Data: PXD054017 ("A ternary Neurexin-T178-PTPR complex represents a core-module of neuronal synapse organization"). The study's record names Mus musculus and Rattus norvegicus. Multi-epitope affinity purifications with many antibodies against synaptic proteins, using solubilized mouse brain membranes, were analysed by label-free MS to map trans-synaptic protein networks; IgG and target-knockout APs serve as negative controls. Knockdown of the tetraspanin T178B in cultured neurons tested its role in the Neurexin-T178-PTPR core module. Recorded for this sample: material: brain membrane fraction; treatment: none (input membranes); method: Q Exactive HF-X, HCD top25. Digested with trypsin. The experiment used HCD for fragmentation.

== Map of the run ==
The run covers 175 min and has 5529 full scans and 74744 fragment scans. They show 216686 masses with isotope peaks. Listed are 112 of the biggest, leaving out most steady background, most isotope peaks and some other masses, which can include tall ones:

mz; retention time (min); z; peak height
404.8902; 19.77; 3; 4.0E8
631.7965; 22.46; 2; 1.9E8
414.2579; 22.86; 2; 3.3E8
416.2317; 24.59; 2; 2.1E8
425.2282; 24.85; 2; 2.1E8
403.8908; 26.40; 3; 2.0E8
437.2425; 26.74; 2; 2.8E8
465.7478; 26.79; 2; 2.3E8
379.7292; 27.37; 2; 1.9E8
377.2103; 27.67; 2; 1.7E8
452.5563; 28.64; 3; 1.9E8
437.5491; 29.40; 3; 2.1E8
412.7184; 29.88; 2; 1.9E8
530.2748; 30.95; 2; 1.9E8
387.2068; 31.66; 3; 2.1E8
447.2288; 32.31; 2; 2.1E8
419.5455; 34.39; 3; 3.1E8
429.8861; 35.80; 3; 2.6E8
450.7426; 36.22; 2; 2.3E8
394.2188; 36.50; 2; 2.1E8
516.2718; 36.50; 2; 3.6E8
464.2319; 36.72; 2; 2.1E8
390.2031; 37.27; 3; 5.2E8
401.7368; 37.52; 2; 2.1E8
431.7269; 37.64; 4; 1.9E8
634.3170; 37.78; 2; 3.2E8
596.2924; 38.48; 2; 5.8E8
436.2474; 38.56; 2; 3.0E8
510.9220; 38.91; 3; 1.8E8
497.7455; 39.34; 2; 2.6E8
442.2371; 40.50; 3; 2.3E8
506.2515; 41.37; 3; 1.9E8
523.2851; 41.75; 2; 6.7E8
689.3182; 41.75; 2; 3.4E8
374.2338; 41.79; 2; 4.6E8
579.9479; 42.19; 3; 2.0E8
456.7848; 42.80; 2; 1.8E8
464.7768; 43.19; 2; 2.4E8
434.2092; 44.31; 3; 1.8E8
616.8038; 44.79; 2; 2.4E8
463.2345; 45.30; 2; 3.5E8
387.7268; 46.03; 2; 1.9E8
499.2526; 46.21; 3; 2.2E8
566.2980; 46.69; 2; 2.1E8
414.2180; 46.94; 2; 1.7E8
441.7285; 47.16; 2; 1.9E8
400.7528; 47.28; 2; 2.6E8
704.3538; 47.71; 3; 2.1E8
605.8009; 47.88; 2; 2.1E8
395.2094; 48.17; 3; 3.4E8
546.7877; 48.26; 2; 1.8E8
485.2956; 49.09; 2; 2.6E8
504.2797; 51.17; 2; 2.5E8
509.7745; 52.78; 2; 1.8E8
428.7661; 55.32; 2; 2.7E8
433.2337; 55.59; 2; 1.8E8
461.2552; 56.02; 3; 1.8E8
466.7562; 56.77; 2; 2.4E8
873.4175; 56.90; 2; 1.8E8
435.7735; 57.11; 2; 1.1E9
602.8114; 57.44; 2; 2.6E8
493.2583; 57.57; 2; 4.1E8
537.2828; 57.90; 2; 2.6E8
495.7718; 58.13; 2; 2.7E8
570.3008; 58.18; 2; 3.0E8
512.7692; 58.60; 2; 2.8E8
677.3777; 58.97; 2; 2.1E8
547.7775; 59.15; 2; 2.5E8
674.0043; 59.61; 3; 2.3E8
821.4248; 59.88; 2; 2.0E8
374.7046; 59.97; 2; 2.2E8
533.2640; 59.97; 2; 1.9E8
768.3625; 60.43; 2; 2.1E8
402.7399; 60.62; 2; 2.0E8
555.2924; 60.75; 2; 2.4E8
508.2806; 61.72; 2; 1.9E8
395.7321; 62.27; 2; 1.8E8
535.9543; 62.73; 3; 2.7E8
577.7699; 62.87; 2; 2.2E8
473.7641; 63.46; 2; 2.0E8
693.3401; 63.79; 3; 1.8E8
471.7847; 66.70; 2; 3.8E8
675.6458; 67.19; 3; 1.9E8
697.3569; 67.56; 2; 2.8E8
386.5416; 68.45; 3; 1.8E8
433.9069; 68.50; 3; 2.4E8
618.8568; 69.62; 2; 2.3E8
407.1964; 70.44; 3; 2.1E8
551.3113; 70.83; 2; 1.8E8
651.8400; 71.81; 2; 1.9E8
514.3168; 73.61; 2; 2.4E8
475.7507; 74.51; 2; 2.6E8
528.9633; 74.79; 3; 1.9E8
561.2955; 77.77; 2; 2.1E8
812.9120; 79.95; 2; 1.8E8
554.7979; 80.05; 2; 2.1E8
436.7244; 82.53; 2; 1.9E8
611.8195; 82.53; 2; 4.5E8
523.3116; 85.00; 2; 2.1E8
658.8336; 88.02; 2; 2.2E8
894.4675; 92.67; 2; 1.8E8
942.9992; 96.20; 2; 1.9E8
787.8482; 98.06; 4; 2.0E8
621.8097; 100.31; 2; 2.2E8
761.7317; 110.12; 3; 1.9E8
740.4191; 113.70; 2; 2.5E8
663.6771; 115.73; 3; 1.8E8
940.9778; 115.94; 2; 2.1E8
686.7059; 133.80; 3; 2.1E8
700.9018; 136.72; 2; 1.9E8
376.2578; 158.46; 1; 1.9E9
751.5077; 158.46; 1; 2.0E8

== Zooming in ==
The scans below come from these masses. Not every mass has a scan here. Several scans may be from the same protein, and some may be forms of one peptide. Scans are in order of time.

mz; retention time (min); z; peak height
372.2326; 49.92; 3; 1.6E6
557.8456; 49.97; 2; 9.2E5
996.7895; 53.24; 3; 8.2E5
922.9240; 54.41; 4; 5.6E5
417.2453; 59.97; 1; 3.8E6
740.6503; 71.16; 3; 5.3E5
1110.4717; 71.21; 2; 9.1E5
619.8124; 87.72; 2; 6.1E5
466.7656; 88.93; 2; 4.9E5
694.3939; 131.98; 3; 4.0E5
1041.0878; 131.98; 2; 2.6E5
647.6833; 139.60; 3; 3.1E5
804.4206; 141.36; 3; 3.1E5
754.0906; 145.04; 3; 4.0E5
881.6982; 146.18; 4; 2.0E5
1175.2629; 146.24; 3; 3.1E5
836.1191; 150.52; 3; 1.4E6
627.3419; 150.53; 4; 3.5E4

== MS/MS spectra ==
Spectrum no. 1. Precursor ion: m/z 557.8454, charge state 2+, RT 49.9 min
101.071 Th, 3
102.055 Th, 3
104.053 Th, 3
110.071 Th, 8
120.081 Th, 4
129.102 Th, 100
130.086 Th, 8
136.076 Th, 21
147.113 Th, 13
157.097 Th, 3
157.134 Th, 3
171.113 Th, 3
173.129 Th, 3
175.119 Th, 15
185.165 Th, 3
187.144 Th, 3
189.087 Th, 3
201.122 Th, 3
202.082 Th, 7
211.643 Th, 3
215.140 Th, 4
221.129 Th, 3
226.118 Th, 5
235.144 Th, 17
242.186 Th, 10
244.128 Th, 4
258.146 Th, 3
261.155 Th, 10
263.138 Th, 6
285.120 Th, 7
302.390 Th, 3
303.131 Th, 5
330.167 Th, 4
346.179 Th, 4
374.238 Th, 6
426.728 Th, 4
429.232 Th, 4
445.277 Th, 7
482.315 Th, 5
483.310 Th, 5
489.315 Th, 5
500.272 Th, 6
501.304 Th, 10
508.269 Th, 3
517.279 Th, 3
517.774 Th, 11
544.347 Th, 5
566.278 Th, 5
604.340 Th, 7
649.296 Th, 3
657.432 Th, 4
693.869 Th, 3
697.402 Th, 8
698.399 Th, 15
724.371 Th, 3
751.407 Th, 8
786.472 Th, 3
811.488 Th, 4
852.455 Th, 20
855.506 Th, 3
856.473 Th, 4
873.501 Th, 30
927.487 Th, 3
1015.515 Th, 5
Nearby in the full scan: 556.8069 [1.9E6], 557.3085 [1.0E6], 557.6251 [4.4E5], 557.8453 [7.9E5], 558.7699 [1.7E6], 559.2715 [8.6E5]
Matches:
  LKSEIVALNK: 99%
Source protein: Ras-specific guanine nucleotide-releasing factor 2 (Rasgrf2, P70392)
Peak annotations:
102.055,imm(E)
129.102,y1-H2O
130.086,y1-NH3
147.113,y1
242.186,b2
244.128,y2-NH3
261.155,y2
330.167,int. SEI
374.238,y3
429.232,int. SEIV
445.277,y4
501.304,y9^2+
544.347,y5
657.432,y6
786.472,y7
856.473,y8-NH3
873.501,y8

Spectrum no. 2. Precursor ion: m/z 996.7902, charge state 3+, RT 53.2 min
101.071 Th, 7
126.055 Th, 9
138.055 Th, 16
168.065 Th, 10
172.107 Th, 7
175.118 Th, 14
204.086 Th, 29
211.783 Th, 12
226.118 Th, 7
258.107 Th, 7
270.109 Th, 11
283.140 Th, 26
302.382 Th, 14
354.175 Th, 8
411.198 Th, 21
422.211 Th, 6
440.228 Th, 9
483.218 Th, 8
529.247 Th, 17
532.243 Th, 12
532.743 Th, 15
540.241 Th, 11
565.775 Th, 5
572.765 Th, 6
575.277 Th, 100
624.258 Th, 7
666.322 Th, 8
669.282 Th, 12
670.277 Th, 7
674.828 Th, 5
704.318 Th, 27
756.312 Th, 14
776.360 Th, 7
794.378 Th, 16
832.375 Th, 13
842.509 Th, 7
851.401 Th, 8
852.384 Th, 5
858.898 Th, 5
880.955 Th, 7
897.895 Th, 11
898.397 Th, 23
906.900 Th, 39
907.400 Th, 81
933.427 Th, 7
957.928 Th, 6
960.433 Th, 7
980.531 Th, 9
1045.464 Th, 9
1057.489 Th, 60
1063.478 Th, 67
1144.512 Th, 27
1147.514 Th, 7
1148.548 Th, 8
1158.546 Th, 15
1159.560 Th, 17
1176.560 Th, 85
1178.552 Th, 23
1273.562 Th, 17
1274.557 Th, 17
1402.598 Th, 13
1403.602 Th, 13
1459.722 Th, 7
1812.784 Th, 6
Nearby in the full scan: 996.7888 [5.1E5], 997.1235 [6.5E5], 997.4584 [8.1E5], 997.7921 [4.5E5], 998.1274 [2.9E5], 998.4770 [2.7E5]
Matches:
  EGPRPEQGPDIPGQQEESPQQEPSSER: 99%
Source protein: non-specific serine/threonine protein kinase (rCG_54042, A6JB87, Rattus norvegicus)
Peak annotations:
101.071,imm(Q)
175.118,y1
226.118,int. PQ
258.107,int. EQ
270.109,int. GPD
283.140,int. QGP
354.175,int. PQQ
411.198,int. PGQQ
422.211,b4-H2O
440.228,b4
483.218,int. PQQE
529.247,y9^2+
532.243,b10^2+
532.743,b10^2+ isotope
540.241,int. PGQQE
572.765,y10^2+
575.277,y5
624.258,int. PEQGPD
666.322,b6
669.282,int. PGQQEE
670.277,int. PGQQEE isotope
704.318,y6
776.360,b7-H2O
794.378,b7
832.375,y7
851.401,b8
897.895,y16-H2O^2+
898.397,y16-H2O^2+ isotope
906.900,y16^2+
907.400,y16^2+ isotope
957.928,b18-NH3^2+
960.433,y8
1045.464,b10-H2O
1057.489,y9
1063.478,b10
1144.512,y10
1158.546,b11-H2O
1159.560,b11-H2O isotope
1176.560,b11
1273.562,y11
1274.557,y11 isotope
1402.598,y12
1403.602,y12 isotope
1812.784,y16

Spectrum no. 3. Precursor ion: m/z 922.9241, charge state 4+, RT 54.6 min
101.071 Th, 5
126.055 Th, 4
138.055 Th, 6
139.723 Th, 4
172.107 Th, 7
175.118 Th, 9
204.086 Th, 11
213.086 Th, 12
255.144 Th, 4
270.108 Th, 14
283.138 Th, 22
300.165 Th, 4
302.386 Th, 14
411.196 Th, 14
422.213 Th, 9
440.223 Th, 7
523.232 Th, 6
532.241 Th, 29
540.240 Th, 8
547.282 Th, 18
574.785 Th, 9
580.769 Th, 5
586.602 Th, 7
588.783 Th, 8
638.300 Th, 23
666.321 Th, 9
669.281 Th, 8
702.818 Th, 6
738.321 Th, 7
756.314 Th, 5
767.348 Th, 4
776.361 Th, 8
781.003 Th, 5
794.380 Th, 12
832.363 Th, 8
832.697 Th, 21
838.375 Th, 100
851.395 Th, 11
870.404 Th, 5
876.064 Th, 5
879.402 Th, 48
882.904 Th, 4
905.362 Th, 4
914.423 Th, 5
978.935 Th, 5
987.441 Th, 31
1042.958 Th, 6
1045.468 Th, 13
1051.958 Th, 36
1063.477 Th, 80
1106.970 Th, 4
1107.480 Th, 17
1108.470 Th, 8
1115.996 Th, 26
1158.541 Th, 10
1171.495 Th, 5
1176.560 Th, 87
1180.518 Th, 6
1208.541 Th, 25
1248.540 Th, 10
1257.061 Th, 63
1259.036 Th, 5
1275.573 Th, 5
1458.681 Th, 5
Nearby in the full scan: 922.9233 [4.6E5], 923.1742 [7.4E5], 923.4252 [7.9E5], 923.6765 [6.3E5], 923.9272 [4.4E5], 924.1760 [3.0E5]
Against scan 2, the neutral mass is about 700.32 Da heavier. Recurring here: that scan's b4, b6, b7, b8, b10, b10^2+, b11 and y1. Shifted by that mass, divided by the ion's charge: that scan's y5 to 1275.573 (y12 here), y9^2+ to 879.402 (y16^2+ here), y16^2+ to 1257.061 (y23^2+ here).
Matches:
  EGPRPEQGPDIPGQQEESPQQEPSSERGDSVGER: 90%
Source protein: non-specific serine/threonine protein kinase (rCG_54042, A6JB87, Rattus norvegicus)
Peak annotations:
101.071,imm(Q)
175.118,y1
213.086,int. PD
270.108,int. GPD
283.138,int. QGP
411.196,int. PGQQ
422.213,b4-H2O
440.223,b4
523.232,b10-H2O^2+
532.241,b10^2+
540.240,int. PGQQE
547.282,y5
580.769,y11-H2O^2+
586.602,y16^3+
588.783,b11^2+
638.300,y12^2+
666.321,b6
669.281,int. PGQQEE
702.818,y13^2+
776.361,b7-H2O
794.380,b7
838.375,y23^3+
851.395,b8
870.404,y16-H2O^2+
876.064,y24^3+
879.402,y16^2+
914.423,y25^3+
978.935,y18-NH3^2+
987.441,y18^2+
1042.958,y19-H2O^2+
1045.468,b10-H2O
1051.958,y19^2+
1063.477,b10
1106.970,y20-H2O^2+
1107.480,y20-NH3^2+
1115.996,y20^2+
1158.541,b11-H2O
1171.495,y21-NH3^2+
1176.560,b11
1208.541,y22^2+
1248.540,y23-NH3^2+
1257.061,y23^2+
1275.573,y12
1458.681,b14

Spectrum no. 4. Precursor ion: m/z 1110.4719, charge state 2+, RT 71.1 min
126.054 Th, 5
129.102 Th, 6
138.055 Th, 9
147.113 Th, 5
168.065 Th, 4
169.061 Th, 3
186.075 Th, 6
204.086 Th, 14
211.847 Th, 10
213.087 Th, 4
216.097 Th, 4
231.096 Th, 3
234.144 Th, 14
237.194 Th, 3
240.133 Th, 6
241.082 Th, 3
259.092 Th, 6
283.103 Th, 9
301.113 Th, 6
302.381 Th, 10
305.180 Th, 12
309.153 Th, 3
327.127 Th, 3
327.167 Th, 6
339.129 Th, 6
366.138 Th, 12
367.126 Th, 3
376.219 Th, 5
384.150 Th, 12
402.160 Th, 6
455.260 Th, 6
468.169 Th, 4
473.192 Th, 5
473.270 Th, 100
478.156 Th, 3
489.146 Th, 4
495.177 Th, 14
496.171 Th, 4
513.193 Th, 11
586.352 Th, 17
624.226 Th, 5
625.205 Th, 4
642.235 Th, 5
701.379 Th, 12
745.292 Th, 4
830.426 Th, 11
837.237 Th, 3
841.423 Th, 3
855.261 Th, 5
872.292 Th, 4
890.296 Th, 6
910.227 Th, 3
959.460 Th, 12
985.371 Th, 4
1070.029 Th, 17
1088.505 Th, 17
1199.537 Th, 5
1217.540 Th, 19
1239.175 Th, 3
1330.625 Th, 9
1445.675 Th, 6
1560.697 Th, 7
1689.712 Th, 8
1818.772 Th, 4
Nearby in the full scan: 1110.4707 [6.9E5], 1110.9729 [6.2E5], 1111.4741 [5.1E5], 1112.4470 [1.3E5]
Matches:
  EGNTEEDDLEEEEDLPAASK: 99%
Source protein: Metabotropic glutamate receptor 1 (Grm1, P97772)
Peak annotations:
129.102,y1-H2O
147.113,y1
169.061,b2-H2O
213.087,int. TE-H2O
216.097,int. NT
231.096,int. TE
234.144,y2
240.133,int. PAA
241.082,int. EE-H2O
259.092,int. EE
283.103,b3-H2O
301.113,b3
305.180,y3
327.167,int. PAAS
376.219,y4
384.150,b4-H2O
402.160,b4
455.260,y5-H2O
473.192,int. EDDL
473.270,y5
489.146,int. EEDD
513.193,b5-H2O
586.352,y6
642.235,b6-H2O
701.379,y7
830.426,y8
872.292,b8-H2O
890.296,b8
959.460,y9
985.371,b9-H2O
1088.505,y10
1199.537,y11-H2O
1217.540,y11
1330.625,y12
1445.675,y13
1560.697,y14
1689.712,y15
1818.772,y16

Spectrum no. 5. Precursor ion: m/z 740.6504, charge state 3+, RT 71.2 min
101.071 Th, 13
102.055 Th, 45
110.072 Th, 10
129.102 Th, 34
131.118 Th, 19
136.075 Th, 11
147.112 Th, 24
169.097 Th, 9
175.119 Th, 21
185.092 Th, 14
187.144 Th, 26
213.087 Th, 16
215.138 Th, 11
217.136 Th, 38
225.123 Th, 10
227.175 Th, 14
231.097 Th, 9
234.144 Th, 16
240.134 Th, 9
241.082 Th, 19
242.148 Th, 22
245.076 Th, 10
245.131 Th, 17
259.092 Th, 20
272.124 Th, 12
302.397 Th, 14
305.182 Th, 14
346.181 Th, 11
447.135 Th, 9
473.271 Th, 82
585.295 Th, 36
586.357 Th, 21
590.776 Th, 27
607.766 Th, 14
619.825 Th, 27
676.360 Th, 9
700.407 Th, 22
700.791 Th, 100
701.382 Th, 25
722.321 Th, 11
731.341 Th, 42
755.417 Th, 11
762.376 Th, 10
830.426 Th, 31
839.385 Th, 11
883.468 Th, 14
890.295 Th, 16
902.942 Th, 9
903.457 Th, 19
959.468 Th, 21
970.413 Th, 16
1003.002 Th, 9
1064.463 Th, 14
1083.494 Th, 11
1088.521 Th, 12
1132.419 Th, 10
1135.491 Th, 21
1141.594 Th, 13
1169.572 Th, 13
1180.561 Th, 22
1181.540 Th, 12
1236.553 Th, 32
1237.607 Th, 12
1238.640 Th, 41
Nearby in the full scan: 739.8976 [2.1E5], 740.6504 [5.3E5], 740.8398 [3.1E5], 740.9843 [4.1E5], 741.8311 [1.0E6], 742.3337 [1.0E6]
Same neutral mass as scan 4, in a different charge state and at about the same time. Recurring here: scan 4's y2, y3, y5, y6, y7, y8, y9 and y10.
Matches:
  EGNTEEDDLEEEEDLPAASK: 99%
Source protein: Metabotropic glutamate receptor 1 (Grm1, P97772)
Peak annotations:
102.055,a1
129.102,y1-H2O
147.112,y1
234.144,y2
240.134,int. PAA
305.182,y3
473.271,y5
586.357,y6
701.382,y7
830.426,y8
890.295,b8
959.468,y9
1088.521,y10
1132.419,b10

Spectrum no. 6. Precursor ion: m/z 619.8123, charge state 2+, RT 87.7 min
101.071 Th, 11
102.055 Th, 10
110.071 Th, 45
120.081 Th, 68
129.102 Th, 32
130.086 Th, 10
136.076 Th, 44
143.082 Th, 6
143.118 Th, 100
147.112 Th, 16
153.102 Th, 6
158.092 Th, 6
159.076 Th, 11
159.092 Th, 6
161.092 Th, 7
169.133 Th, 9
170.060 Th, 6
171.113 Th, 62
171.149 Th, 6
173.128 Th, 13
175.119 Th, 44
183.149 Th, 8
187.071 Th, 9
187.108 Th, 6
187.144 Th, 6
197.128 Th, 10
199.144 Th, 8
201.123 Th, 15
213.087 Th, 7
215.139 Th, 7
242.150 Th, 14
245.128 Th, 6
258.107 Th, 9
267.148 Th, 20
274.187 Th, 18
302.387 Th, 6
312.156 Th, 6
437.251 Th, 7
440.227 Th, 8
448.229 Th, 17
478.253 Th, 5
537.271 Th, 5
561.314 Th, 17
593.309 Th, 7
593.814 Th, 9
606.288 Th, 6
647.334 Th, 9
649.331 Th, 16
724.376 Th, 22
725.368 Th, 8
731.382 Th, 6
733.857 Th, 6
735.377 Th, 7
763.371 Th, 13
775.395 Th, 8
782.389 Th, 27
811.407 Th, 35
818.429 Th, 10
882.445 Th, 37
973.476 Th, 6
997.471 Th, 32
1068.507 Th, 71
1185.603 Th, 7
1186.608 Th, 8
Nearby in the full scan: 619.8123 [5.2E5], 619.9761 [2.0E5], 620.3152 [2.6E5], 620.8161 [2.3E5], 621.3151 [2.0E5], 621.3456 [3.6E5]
Matches:
  AVADASYLSWR: 99%
Source protein: Glutamate receptor ionotropic, NMDA 2C (Grin2c, Q01098)
Peak annotations:
136.076,imm(Y)
143.118,a2
153.102,b2-H2O
158.092,y1-NH3
159.076,int. AS
159.092,imm(W)
171.113,b2
173.128,int. LS-CO
175.119,y1
187.071,int. AD
201.123,int. LS
242.150,b3
258.107,int. ADA
448.229,y3
561.314,y4
724.376,y5
725.368,y5 isotope
811.407,y6
882.445,y7
997.471,y8
1068.507,y9
Looks chimeric with: RPEGPPEPMVVVPVDVEKEDVR, charge 4, m/z 619.07; its peaks: y2 274.187, b4 440.227, b5 537.271, b7 763.371, y6 775.395, y10 1185.603

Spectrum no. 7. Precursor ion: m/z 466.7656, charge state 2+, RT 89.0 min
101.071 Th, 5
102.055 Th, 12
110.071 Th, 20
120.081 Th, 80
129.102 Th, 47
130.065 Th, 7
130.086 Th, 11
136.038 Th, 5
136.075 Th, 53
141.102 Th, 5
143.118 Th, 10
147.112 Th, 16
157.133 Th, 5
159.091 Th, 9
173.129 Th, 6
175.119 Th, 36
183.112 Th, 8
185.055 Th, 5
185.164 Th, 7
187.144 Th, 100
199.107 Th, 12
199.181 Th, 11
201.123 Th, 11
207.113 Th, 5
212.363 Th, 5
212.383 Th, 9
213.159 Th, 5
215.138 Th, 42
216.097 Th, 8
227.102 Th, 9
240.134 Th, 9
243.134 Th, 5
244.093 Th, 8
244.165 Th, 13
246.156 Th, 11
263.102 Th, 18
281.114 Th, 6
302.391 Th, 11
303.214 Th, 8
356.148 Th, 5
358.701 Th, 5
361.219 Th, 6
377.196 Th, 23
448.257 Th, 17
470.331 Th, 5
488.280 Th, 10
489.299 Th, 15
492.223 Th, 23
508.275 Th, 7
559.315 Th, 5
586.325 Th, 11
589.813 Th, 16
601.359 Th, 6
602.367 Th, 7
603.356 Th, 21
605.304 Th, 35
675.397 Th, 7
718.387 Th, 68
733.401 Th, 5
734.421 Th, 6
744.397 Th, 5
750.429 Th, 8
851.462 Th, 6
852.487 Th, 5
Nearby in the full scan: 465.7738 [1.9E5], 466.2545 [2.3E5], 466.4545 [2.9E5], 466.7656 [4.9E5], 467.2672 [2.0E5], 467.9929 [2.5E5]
Matches:
  TLLLDMAR: 99%
Source protein: Kinase non-catalytic C-lobe domain-containing protein 1 (Kndc1, Q0KK55)
Peak annotations:
175.119,y1
187.144,a2
215.138,b2
246.156,y2
377.196,y3
492.223,y4
605.304,y5
718.387,y6

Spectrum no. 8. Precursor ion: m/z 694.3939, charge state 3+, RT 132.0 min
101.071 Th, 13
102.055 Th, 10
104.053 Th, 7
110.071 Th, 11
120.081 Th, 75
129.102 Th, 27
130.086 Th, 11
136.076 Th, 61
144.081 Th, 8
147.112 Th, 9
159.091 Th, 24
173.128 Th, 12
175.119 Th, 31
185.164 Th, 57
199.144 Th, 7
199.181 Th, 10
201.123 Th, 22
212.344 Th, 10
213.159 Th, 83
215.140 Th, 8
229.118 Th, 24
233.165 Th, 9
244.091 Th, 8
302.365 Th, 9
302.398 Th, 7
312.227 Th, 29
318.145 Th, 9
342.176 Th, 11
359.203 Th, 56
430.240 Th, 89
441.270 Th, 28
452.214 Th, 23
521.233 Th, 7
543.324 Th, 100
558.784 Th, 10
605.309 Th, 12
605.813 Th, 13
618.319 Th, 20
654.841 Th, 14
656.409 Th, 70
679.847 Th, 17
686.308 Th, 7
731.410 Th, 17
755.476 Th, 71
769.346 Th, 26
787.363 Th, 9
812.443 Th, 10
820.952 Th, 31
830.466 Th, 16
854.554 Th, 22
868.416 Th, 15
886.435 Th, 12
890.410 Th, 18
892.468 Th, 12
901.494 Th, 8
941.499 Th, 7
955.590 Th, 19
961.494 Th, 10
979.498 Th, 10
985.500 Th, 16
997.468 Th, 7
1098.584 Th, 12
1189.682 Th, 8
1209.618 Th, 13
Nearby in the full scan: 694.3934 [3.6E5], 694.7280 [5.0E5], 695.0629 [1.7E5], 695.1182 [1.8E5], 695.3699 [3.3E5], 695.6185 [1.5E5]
Matches:
  IVVEPPDAASFTVVLLAPSR: 99%
Source protein: Ras-specific guanine nucleotide-releasing factor 2 (Rasgrf2, P70392)
Peak annotations:
102.055,imm(E)
120.081,imm(F)
173.128,int. TV-CO
175.119,y1
185.164,a2
199.144,int. VV
201.123,int. TV
213.159,b2
229.118,int. VE
312.227,b3
342.176,y3-NH3
359.203,y3
430.240,y4
441.270,b4
452.214,int. PPDAA
543.324,y5
656.409,y6
755.476,y7
812.443,y16-NH3^2+
820.952,y16^2+
892.468,b9
955.590,y9
961.494,b10-H2O
1189.682,y11
1209.618,b12-H2O

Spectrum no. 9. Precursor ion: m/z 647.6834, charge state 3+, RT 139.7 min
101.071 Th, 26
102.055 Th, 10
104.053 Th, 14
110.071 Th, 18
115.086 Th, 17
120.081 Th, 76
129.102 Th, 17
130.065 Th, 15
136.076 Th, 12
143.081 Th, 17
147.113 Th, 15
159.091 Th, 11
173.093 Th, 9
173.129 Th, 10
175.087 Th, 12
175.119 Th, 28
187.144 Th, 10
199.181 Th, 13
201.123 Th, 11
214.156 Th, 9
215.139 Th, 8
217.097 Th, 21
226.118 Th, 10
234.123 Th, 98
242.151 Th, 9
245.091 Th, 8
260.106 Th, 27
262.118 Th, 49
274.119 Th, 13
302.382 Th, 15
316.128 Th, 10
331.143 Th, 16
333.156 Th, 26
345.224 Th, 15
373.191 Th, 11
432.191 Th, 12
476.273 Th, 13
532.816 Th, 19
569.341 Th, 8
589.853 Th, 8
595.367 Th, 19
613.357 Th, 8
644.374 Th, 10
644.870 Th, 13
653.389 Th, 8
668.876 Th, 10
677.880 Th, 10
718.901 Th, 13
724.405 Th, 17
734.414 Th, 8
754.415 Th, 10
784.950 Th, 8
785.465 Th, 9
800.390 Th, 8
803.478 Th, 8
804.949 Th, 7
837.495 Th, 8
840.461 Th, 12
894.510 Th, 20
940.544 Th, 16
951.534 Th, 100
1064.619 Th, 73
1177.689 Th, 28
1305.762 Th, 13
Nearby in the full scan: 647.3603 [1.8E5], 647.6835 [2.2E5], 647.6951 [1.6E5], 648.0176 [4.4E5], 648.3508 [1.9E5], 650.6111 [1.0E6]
Matches:
  NFATAMQILGGLEHLAVR: 99%
Source protein: Kinase non-catalytic C-lobe domain-containing protein 1 (Kndc1, Q0KK55)
Peak annotations:
101.071,imm(Q)
102.055,imm(E)
104.053,imm(M)
110.071,imm(H)
120.081,imm(F)
173.093,int. AT
175.119,y1
214.156,int. QI-CO
234.123,a2
242.151,int. QI
245.091,b2-NH3
260.106,int. MQ
262.118,b2
316.128,b3-NH3
331.143,int. AMQ
333.156,b3
345.224,y3
373.191,int. MQI
432.191,int. TAMQ
476.273,y9^2+
532.816,y10^2+
595.367,y5
644.374,y12-H2O^2+
644.870,y12-NH3^2+
653.389,y12^2+
718.901,y13^2+
724.405,y6
754.415,y14^2+
804.949,y15^2+
837.495,y7
840.461,y16^2+
894.510,y8
951.534,y9
1064.619,y10
1177.689,y11
1305.762,y12

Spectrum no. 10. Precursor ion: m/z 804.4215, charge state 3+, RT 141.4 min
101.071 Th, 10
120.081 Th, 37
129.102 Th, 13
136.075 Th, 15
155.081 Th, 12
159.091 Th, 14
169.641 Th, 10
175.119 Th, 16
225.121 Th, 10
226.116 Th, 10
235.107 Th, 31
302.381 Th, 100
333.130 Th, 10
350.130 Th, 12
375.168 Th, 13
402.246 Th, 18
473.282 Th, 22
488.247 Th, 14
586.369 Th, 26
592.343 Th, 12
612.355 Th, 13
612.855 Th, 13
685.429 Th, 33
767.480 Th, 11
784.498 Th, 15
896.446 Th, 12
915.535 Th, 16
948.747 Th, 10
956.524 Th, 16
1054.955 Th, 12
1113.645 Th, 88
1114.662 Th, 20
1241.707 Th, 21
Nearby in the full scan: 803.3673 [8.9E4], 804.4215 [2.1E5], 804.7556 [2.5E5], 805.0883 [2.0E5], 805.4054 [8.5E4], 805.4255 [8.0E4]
Matches:
  DFSFSPGGYLVQPTMVVIALNR: 90%
Source protein: Glutamate receptor ionotropic, NMDA 2C (Grin2c, Q01098)
Peak annotations:
101.071,imm(Q)
120.081,imm(F)
136.075,imm(Y)
155.081,int. PG
175.119,y1
226.116,int. QP
235.107,a2
350.130,b3
375.168,int. PGGY
402.246,y3
473.282,y4
488.247,int. PGGYL
586.369,y5
612.355,y11-H2O^2+
612.855,y11-NH3^2+
685.429,y6
767.480,y7-NH3
784.498,y7
915.535,y8
1113.645,y10
1114.662,y10 isotope
1241.707,y11

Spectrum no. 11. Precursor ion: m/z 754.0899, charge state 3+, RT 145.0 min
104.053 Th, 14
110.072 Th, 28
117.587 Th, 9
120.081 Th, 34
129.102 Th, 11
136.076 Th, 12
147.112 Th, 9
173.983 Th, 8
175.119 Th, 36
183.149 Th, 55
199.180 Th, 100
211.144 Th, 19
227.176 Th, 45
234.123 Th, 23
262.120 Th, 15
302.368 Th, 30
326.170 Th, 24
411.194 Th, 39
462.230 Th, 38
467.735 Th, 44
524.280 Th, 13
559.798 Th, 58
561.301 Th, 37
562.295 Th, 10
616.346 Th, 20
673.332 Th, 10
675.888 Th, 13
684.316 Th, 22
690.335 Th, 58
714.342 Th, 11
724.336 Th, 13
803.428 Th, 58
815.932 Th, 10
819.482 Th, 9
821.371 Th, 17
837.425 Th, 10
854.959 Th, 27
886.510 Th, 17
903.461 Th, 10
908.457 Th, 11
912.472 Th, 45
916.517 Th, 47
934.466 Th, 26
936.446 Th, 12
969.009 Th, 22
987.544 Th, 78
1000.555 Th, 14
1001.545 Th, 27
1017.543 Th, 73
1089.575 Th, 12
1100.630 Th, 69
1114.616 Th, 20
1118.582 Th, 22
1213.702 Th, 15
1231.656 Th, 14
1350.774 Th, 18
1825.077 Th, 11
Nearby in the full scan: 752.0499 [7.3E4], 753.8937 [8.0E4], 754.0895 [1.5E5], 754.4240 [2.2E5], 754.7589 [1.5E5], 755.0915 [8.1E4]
Matches:
  ILPLDGTAEHLLALLEVGTER: 99%
Source protein: Kinase non-catalytic C-lobe domain-containing protein 1 (Kndc1, Q0KK55)
Peak annotations:
110.072,imm(H)
175.119,y1
183.149,int. LP-CO
199.180,a2
211.144,int. LP
227.176,b2
326.170,int. PLD
462.230,y4
524.280,b10^2+
561.301,y5
562.295,y5 isotope
673.332,y6-NH3
675.888,y12^2+
690.335,y6
803.428,y7
854.959,y16^2+
903.461,y17-H2O^2+
912.472,y17^2+
916.517,y8
969.009,y18^2+
987.544,y9
1017.543,y19^2+
1100.630,y10
1213.702,y11
1350.774,y12

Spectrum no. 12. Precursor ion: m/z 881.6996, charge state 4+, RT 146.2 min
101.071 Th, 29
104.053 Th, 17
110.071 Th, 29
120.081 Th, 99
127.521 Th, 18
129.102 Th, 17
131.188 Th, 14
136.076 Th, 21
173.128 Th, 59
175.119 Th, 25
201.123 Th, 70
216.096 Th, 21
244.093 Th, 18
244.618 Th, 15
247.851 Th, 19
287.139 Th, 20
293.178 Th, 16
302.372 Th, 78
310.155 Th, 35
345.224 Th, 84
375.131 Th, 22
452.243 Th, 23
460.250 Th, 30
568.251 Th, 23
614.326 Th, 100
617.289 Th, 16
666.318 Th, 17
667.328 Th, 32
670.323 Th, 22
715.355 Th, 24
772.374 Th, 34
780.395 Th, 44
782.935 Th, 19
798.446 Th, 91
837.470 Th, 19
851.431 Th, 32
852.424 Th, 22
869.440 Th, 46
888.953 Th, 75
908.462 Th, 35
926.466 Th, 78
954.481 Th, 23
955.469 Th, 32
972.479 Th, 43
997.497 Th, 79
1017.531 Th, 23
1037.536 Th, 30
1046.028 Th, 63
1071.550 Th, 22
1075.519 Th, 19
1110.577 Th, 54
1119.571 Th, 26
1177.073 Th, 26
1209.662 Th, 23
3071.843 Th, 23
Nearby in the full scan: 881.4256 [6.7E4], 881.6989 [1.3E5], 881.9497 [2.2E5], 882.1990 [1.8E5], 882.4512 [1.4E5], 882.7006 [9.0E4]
Matches:
  SLMDQLQGVVTNFGSGIPDFHAVLAGPGTPGN(deam)GLR: 98%
Source protein: Metabotropic glutamate receptor 1 (Grm1, P97772)
Peak annotations:
101.071,imm(Q)
104.053,imm(M)
110.071,imm(H)
120.081,imm(F)
173.128,a2
175.119,y1
201.123,b2
216.096,int. TN
244.093,int. DQ
345.224,y3
375.131,int. MDQ
460.250,y4
568.251,int. PDFHA
614.326,y6
670.323,b6-H2O
715.355,y7
772.374,y8
851.431,y26^3+
852.424,y9-NH3
869.440,y9
888.953,y18^2+
908.462,y10-H2O
926.466,y10
954.481,b9-H2O
955.469,b9-NH3
972.479,b9
997.497,y11
1017.531,y21^2+
1037.536,y22-NH3^2+
1046.028,y22^2+
1071.550,b10
1110.577,y12
1119.571,y23^2+
1209.662,y13

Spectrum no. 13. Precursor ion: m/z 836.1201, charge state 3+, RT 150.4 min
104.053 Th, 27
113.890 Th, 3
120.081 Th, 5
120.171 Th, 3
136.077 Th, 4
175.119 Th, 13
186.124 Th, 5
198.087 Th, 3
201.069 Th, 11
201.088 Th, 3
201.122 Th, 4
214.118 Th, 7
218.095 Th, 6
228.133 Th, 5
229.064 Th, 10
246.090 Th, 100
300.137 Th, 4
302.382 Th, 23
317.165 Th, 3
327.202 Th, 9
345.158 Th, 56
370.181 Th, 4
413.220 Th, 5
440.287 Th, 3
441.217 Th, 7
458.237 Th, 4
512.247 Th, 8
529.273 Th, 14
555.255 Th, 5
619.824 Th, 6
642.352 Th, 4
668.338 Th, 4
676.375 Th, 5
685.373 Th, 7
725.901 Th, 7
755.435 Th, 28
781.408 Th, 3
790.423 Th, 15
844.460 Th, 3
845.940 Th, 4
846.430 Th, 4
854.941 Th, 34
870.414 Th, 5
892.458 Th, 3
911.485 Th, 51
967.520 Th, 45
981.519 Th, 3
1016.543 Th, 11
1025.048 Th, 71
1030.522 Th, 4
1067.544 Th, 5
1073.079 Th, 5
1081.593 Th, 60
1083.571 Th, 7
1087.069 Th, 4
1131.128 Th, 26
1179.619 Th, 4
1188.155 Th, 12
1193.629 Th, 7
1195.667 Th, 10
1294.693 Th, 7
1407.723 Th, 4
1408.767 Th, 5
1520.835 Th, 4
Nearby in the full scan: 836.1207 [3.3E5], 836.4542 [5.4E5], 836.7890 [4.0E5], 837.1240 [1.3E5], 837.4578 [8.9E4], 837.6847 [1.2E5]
Matches:
  MNVLNLLEEVLRDPDLLPQER: 99%
Source protein: Ras-specific guanine nucleotide-releasing factor 2 (Rasgrf2, P70392)
Peak annotations:
104.053,imm(M)
175.119,y1
186.124,int. NV-CO
214.118,int. NV
218.095,a2
228.133,int. LN
229.064,b2-NH3
246.090,b2
317.165,a3
327.202,int. NVL
345.158,b3
440.287,int. VLNL
441.217,b4-NH3
458.237,b4
512.247,y4-NH3
529.273,y4
555.255,b5-NH3
619.824,y10^2+
642.352,y5
668.338,b6-NH3
676.375,y11^2+
685.373,b6
725.901,y12^2+
755.435,y6
781.408,b7-NH3
790.423,y13^2+
845.940,y14-H2O^2+
846.430,y14-NH3^2+
854.941,y14^2+
911.485,y15^2+
967.520,y8
1016.543,y17-NH3^2+
1025.048,y17^2+
1073.079,y18-NH3^2+
1081.593,y18^2+
1131.128,y19^2+
1179.619,y20-NH3^2+
1188.155,y20^2+

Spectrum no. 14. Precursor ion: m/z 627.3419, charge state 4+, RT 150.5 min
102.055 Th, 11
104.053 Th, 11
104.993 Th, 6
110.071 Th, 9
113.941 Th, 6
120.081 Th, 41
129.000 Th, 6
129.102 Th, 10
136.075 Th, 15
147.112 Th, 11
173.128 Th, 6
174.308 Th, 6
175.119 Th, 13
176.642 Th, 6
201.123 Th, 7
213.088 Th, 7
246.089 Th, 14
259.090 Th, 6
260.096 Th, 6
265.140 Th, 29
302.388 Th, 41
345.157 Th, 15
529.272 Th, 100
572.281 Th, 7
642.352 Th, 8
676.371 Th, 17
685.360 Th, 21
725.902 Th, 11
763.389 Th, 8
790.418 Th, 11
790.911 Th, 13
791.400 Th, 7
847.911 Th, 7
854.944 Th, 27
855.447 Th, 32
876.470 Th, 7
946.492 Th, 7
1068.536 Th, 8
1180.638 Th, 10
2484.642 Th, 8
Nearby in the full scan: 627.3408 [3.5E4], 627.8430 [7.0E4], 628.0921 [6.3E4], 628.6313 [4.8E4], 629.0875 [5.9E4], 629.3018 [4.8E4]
The same neutral mass as scan 13, in a different charge state and at about the same time. Recurring here: that scan's b6, y1, y4, y5, y11^2+, y12^2+, y13^2+ and y14^2+.
Matches:
  MNVLNLLEEVLRDPDLLPQER: 99%
Source protein: Ras-specific guanine nucleotide-releasing factor 2 (Rasgrf2, P70392)
Peak annotations:
102.055,imm(E)
104.053,imm(M)
175.119,y1
213.088,int. DP
246.089,b2
259.090,int. EE
265.140,y4^2+
345.157,b3
529.272,y4
572.281,b5
642.352,y5
676.371,y11^2+
685.360,b6
725.902,y12^2+
790.418,y13^2+
790.911,y13^2+ isotope
791.400,y13^2+ 2nd isotope
854.944,y14^2+
855.447,y14^2+ isotope
876.470,b15^2+

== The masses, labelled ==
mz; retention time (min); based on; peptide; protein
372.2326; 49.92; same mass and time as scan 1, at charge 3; LKSEIVALNK; Rasgrf2
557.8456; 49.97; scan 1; LKSEIVALNK; Rasgrf2
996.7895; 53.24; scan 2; EGPRPEQGPDIPGQQEESPQQEPSSER; non-specific serine/threonine protein kinase (A6JB87)
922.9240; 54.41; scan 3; EGPRPEQGPDIPGQQEESPQQEPSSERGDSVGER; non-specific serine/threonine protein kinase (A6JB87)
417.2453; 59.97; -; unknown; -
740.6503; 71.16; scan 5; EGNTEEDDLEEEEDLPAASK; Grm1
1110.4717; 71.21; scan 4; EGNTEEDDLEEEEDLPAASK; Grm1
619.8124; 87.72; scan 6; AVADASYLSWR; Grin2c
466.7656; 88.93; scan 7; TLLLDMAR; Kndc1
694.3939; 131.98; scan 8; IVVEPPDAASFTVVLLAPSR; Rasgrf2
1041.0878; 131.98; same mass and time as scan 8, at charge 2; IVVEPPDAASFTVVLLAPSR; Rasgrf2
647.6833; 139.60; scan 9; NFATAMQILGGLEHLAVR; Kndc1
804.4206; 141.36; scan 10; DFSFSPGGYLVQPTMVVIALNR; Grin2c
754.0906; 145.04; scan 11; ILPLDGTAEHLLALLEVGTER; Kndc1
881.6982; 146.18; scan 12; SLMDQLQGVVTNFGSGIPDFHAVLAGPGTPGN(deam)GLR; Grm1
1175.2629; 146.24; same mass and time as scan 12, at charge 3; SLMDQLQGVVTNFGSGIPDFHAVLAGPGTPGN(deam)GLR; Grm1
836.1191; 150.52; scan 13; MNVLNLLEEVLRDPDLLPQER; Rasgrf2
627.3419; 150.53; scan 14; MNVLNLLEEVLRDPDLLPQER; Rasgrf2

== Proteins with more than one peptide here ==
- Scans 1, 8, 13 and 14: 3 peptides of Ras-specific guanine nucleotide-releasing factor 2 (Rasgrf2, P70392). These scans cover residues 178-187, 554-573 and 893-913 of its 1189 residues.
- Scans 2 and 3: 2 peptides of non-specific serine/threonine protein kinase (rCG_54042, A6JB87, Rattus norvegicus). These scans cover residues 772-805 of its 1234 residues.
- Scans 4, 5 and 12: 2 peptides of Metabotropic glutamate receptor 1 (Grm1, P97772). These scans cover residues 1035-1069 and 1122-1141 of its 1199 residues.
- Scans 6 and 10: 2 peptides of Glutamate receptor ionotropic, NMDA 2C (Grin2c, Q01098). These scans cover residues 184-194 and 344-365 of its 1239 residues.
- Scans 7, 9 and 11: 3 peptides of Kinase non-catalytic C-lobe domain-containing protein 1 (Kndc1, Q0KK55). These scans cover residues 569-576, 1346-1366 and 1573-1590 of its 1742 residues.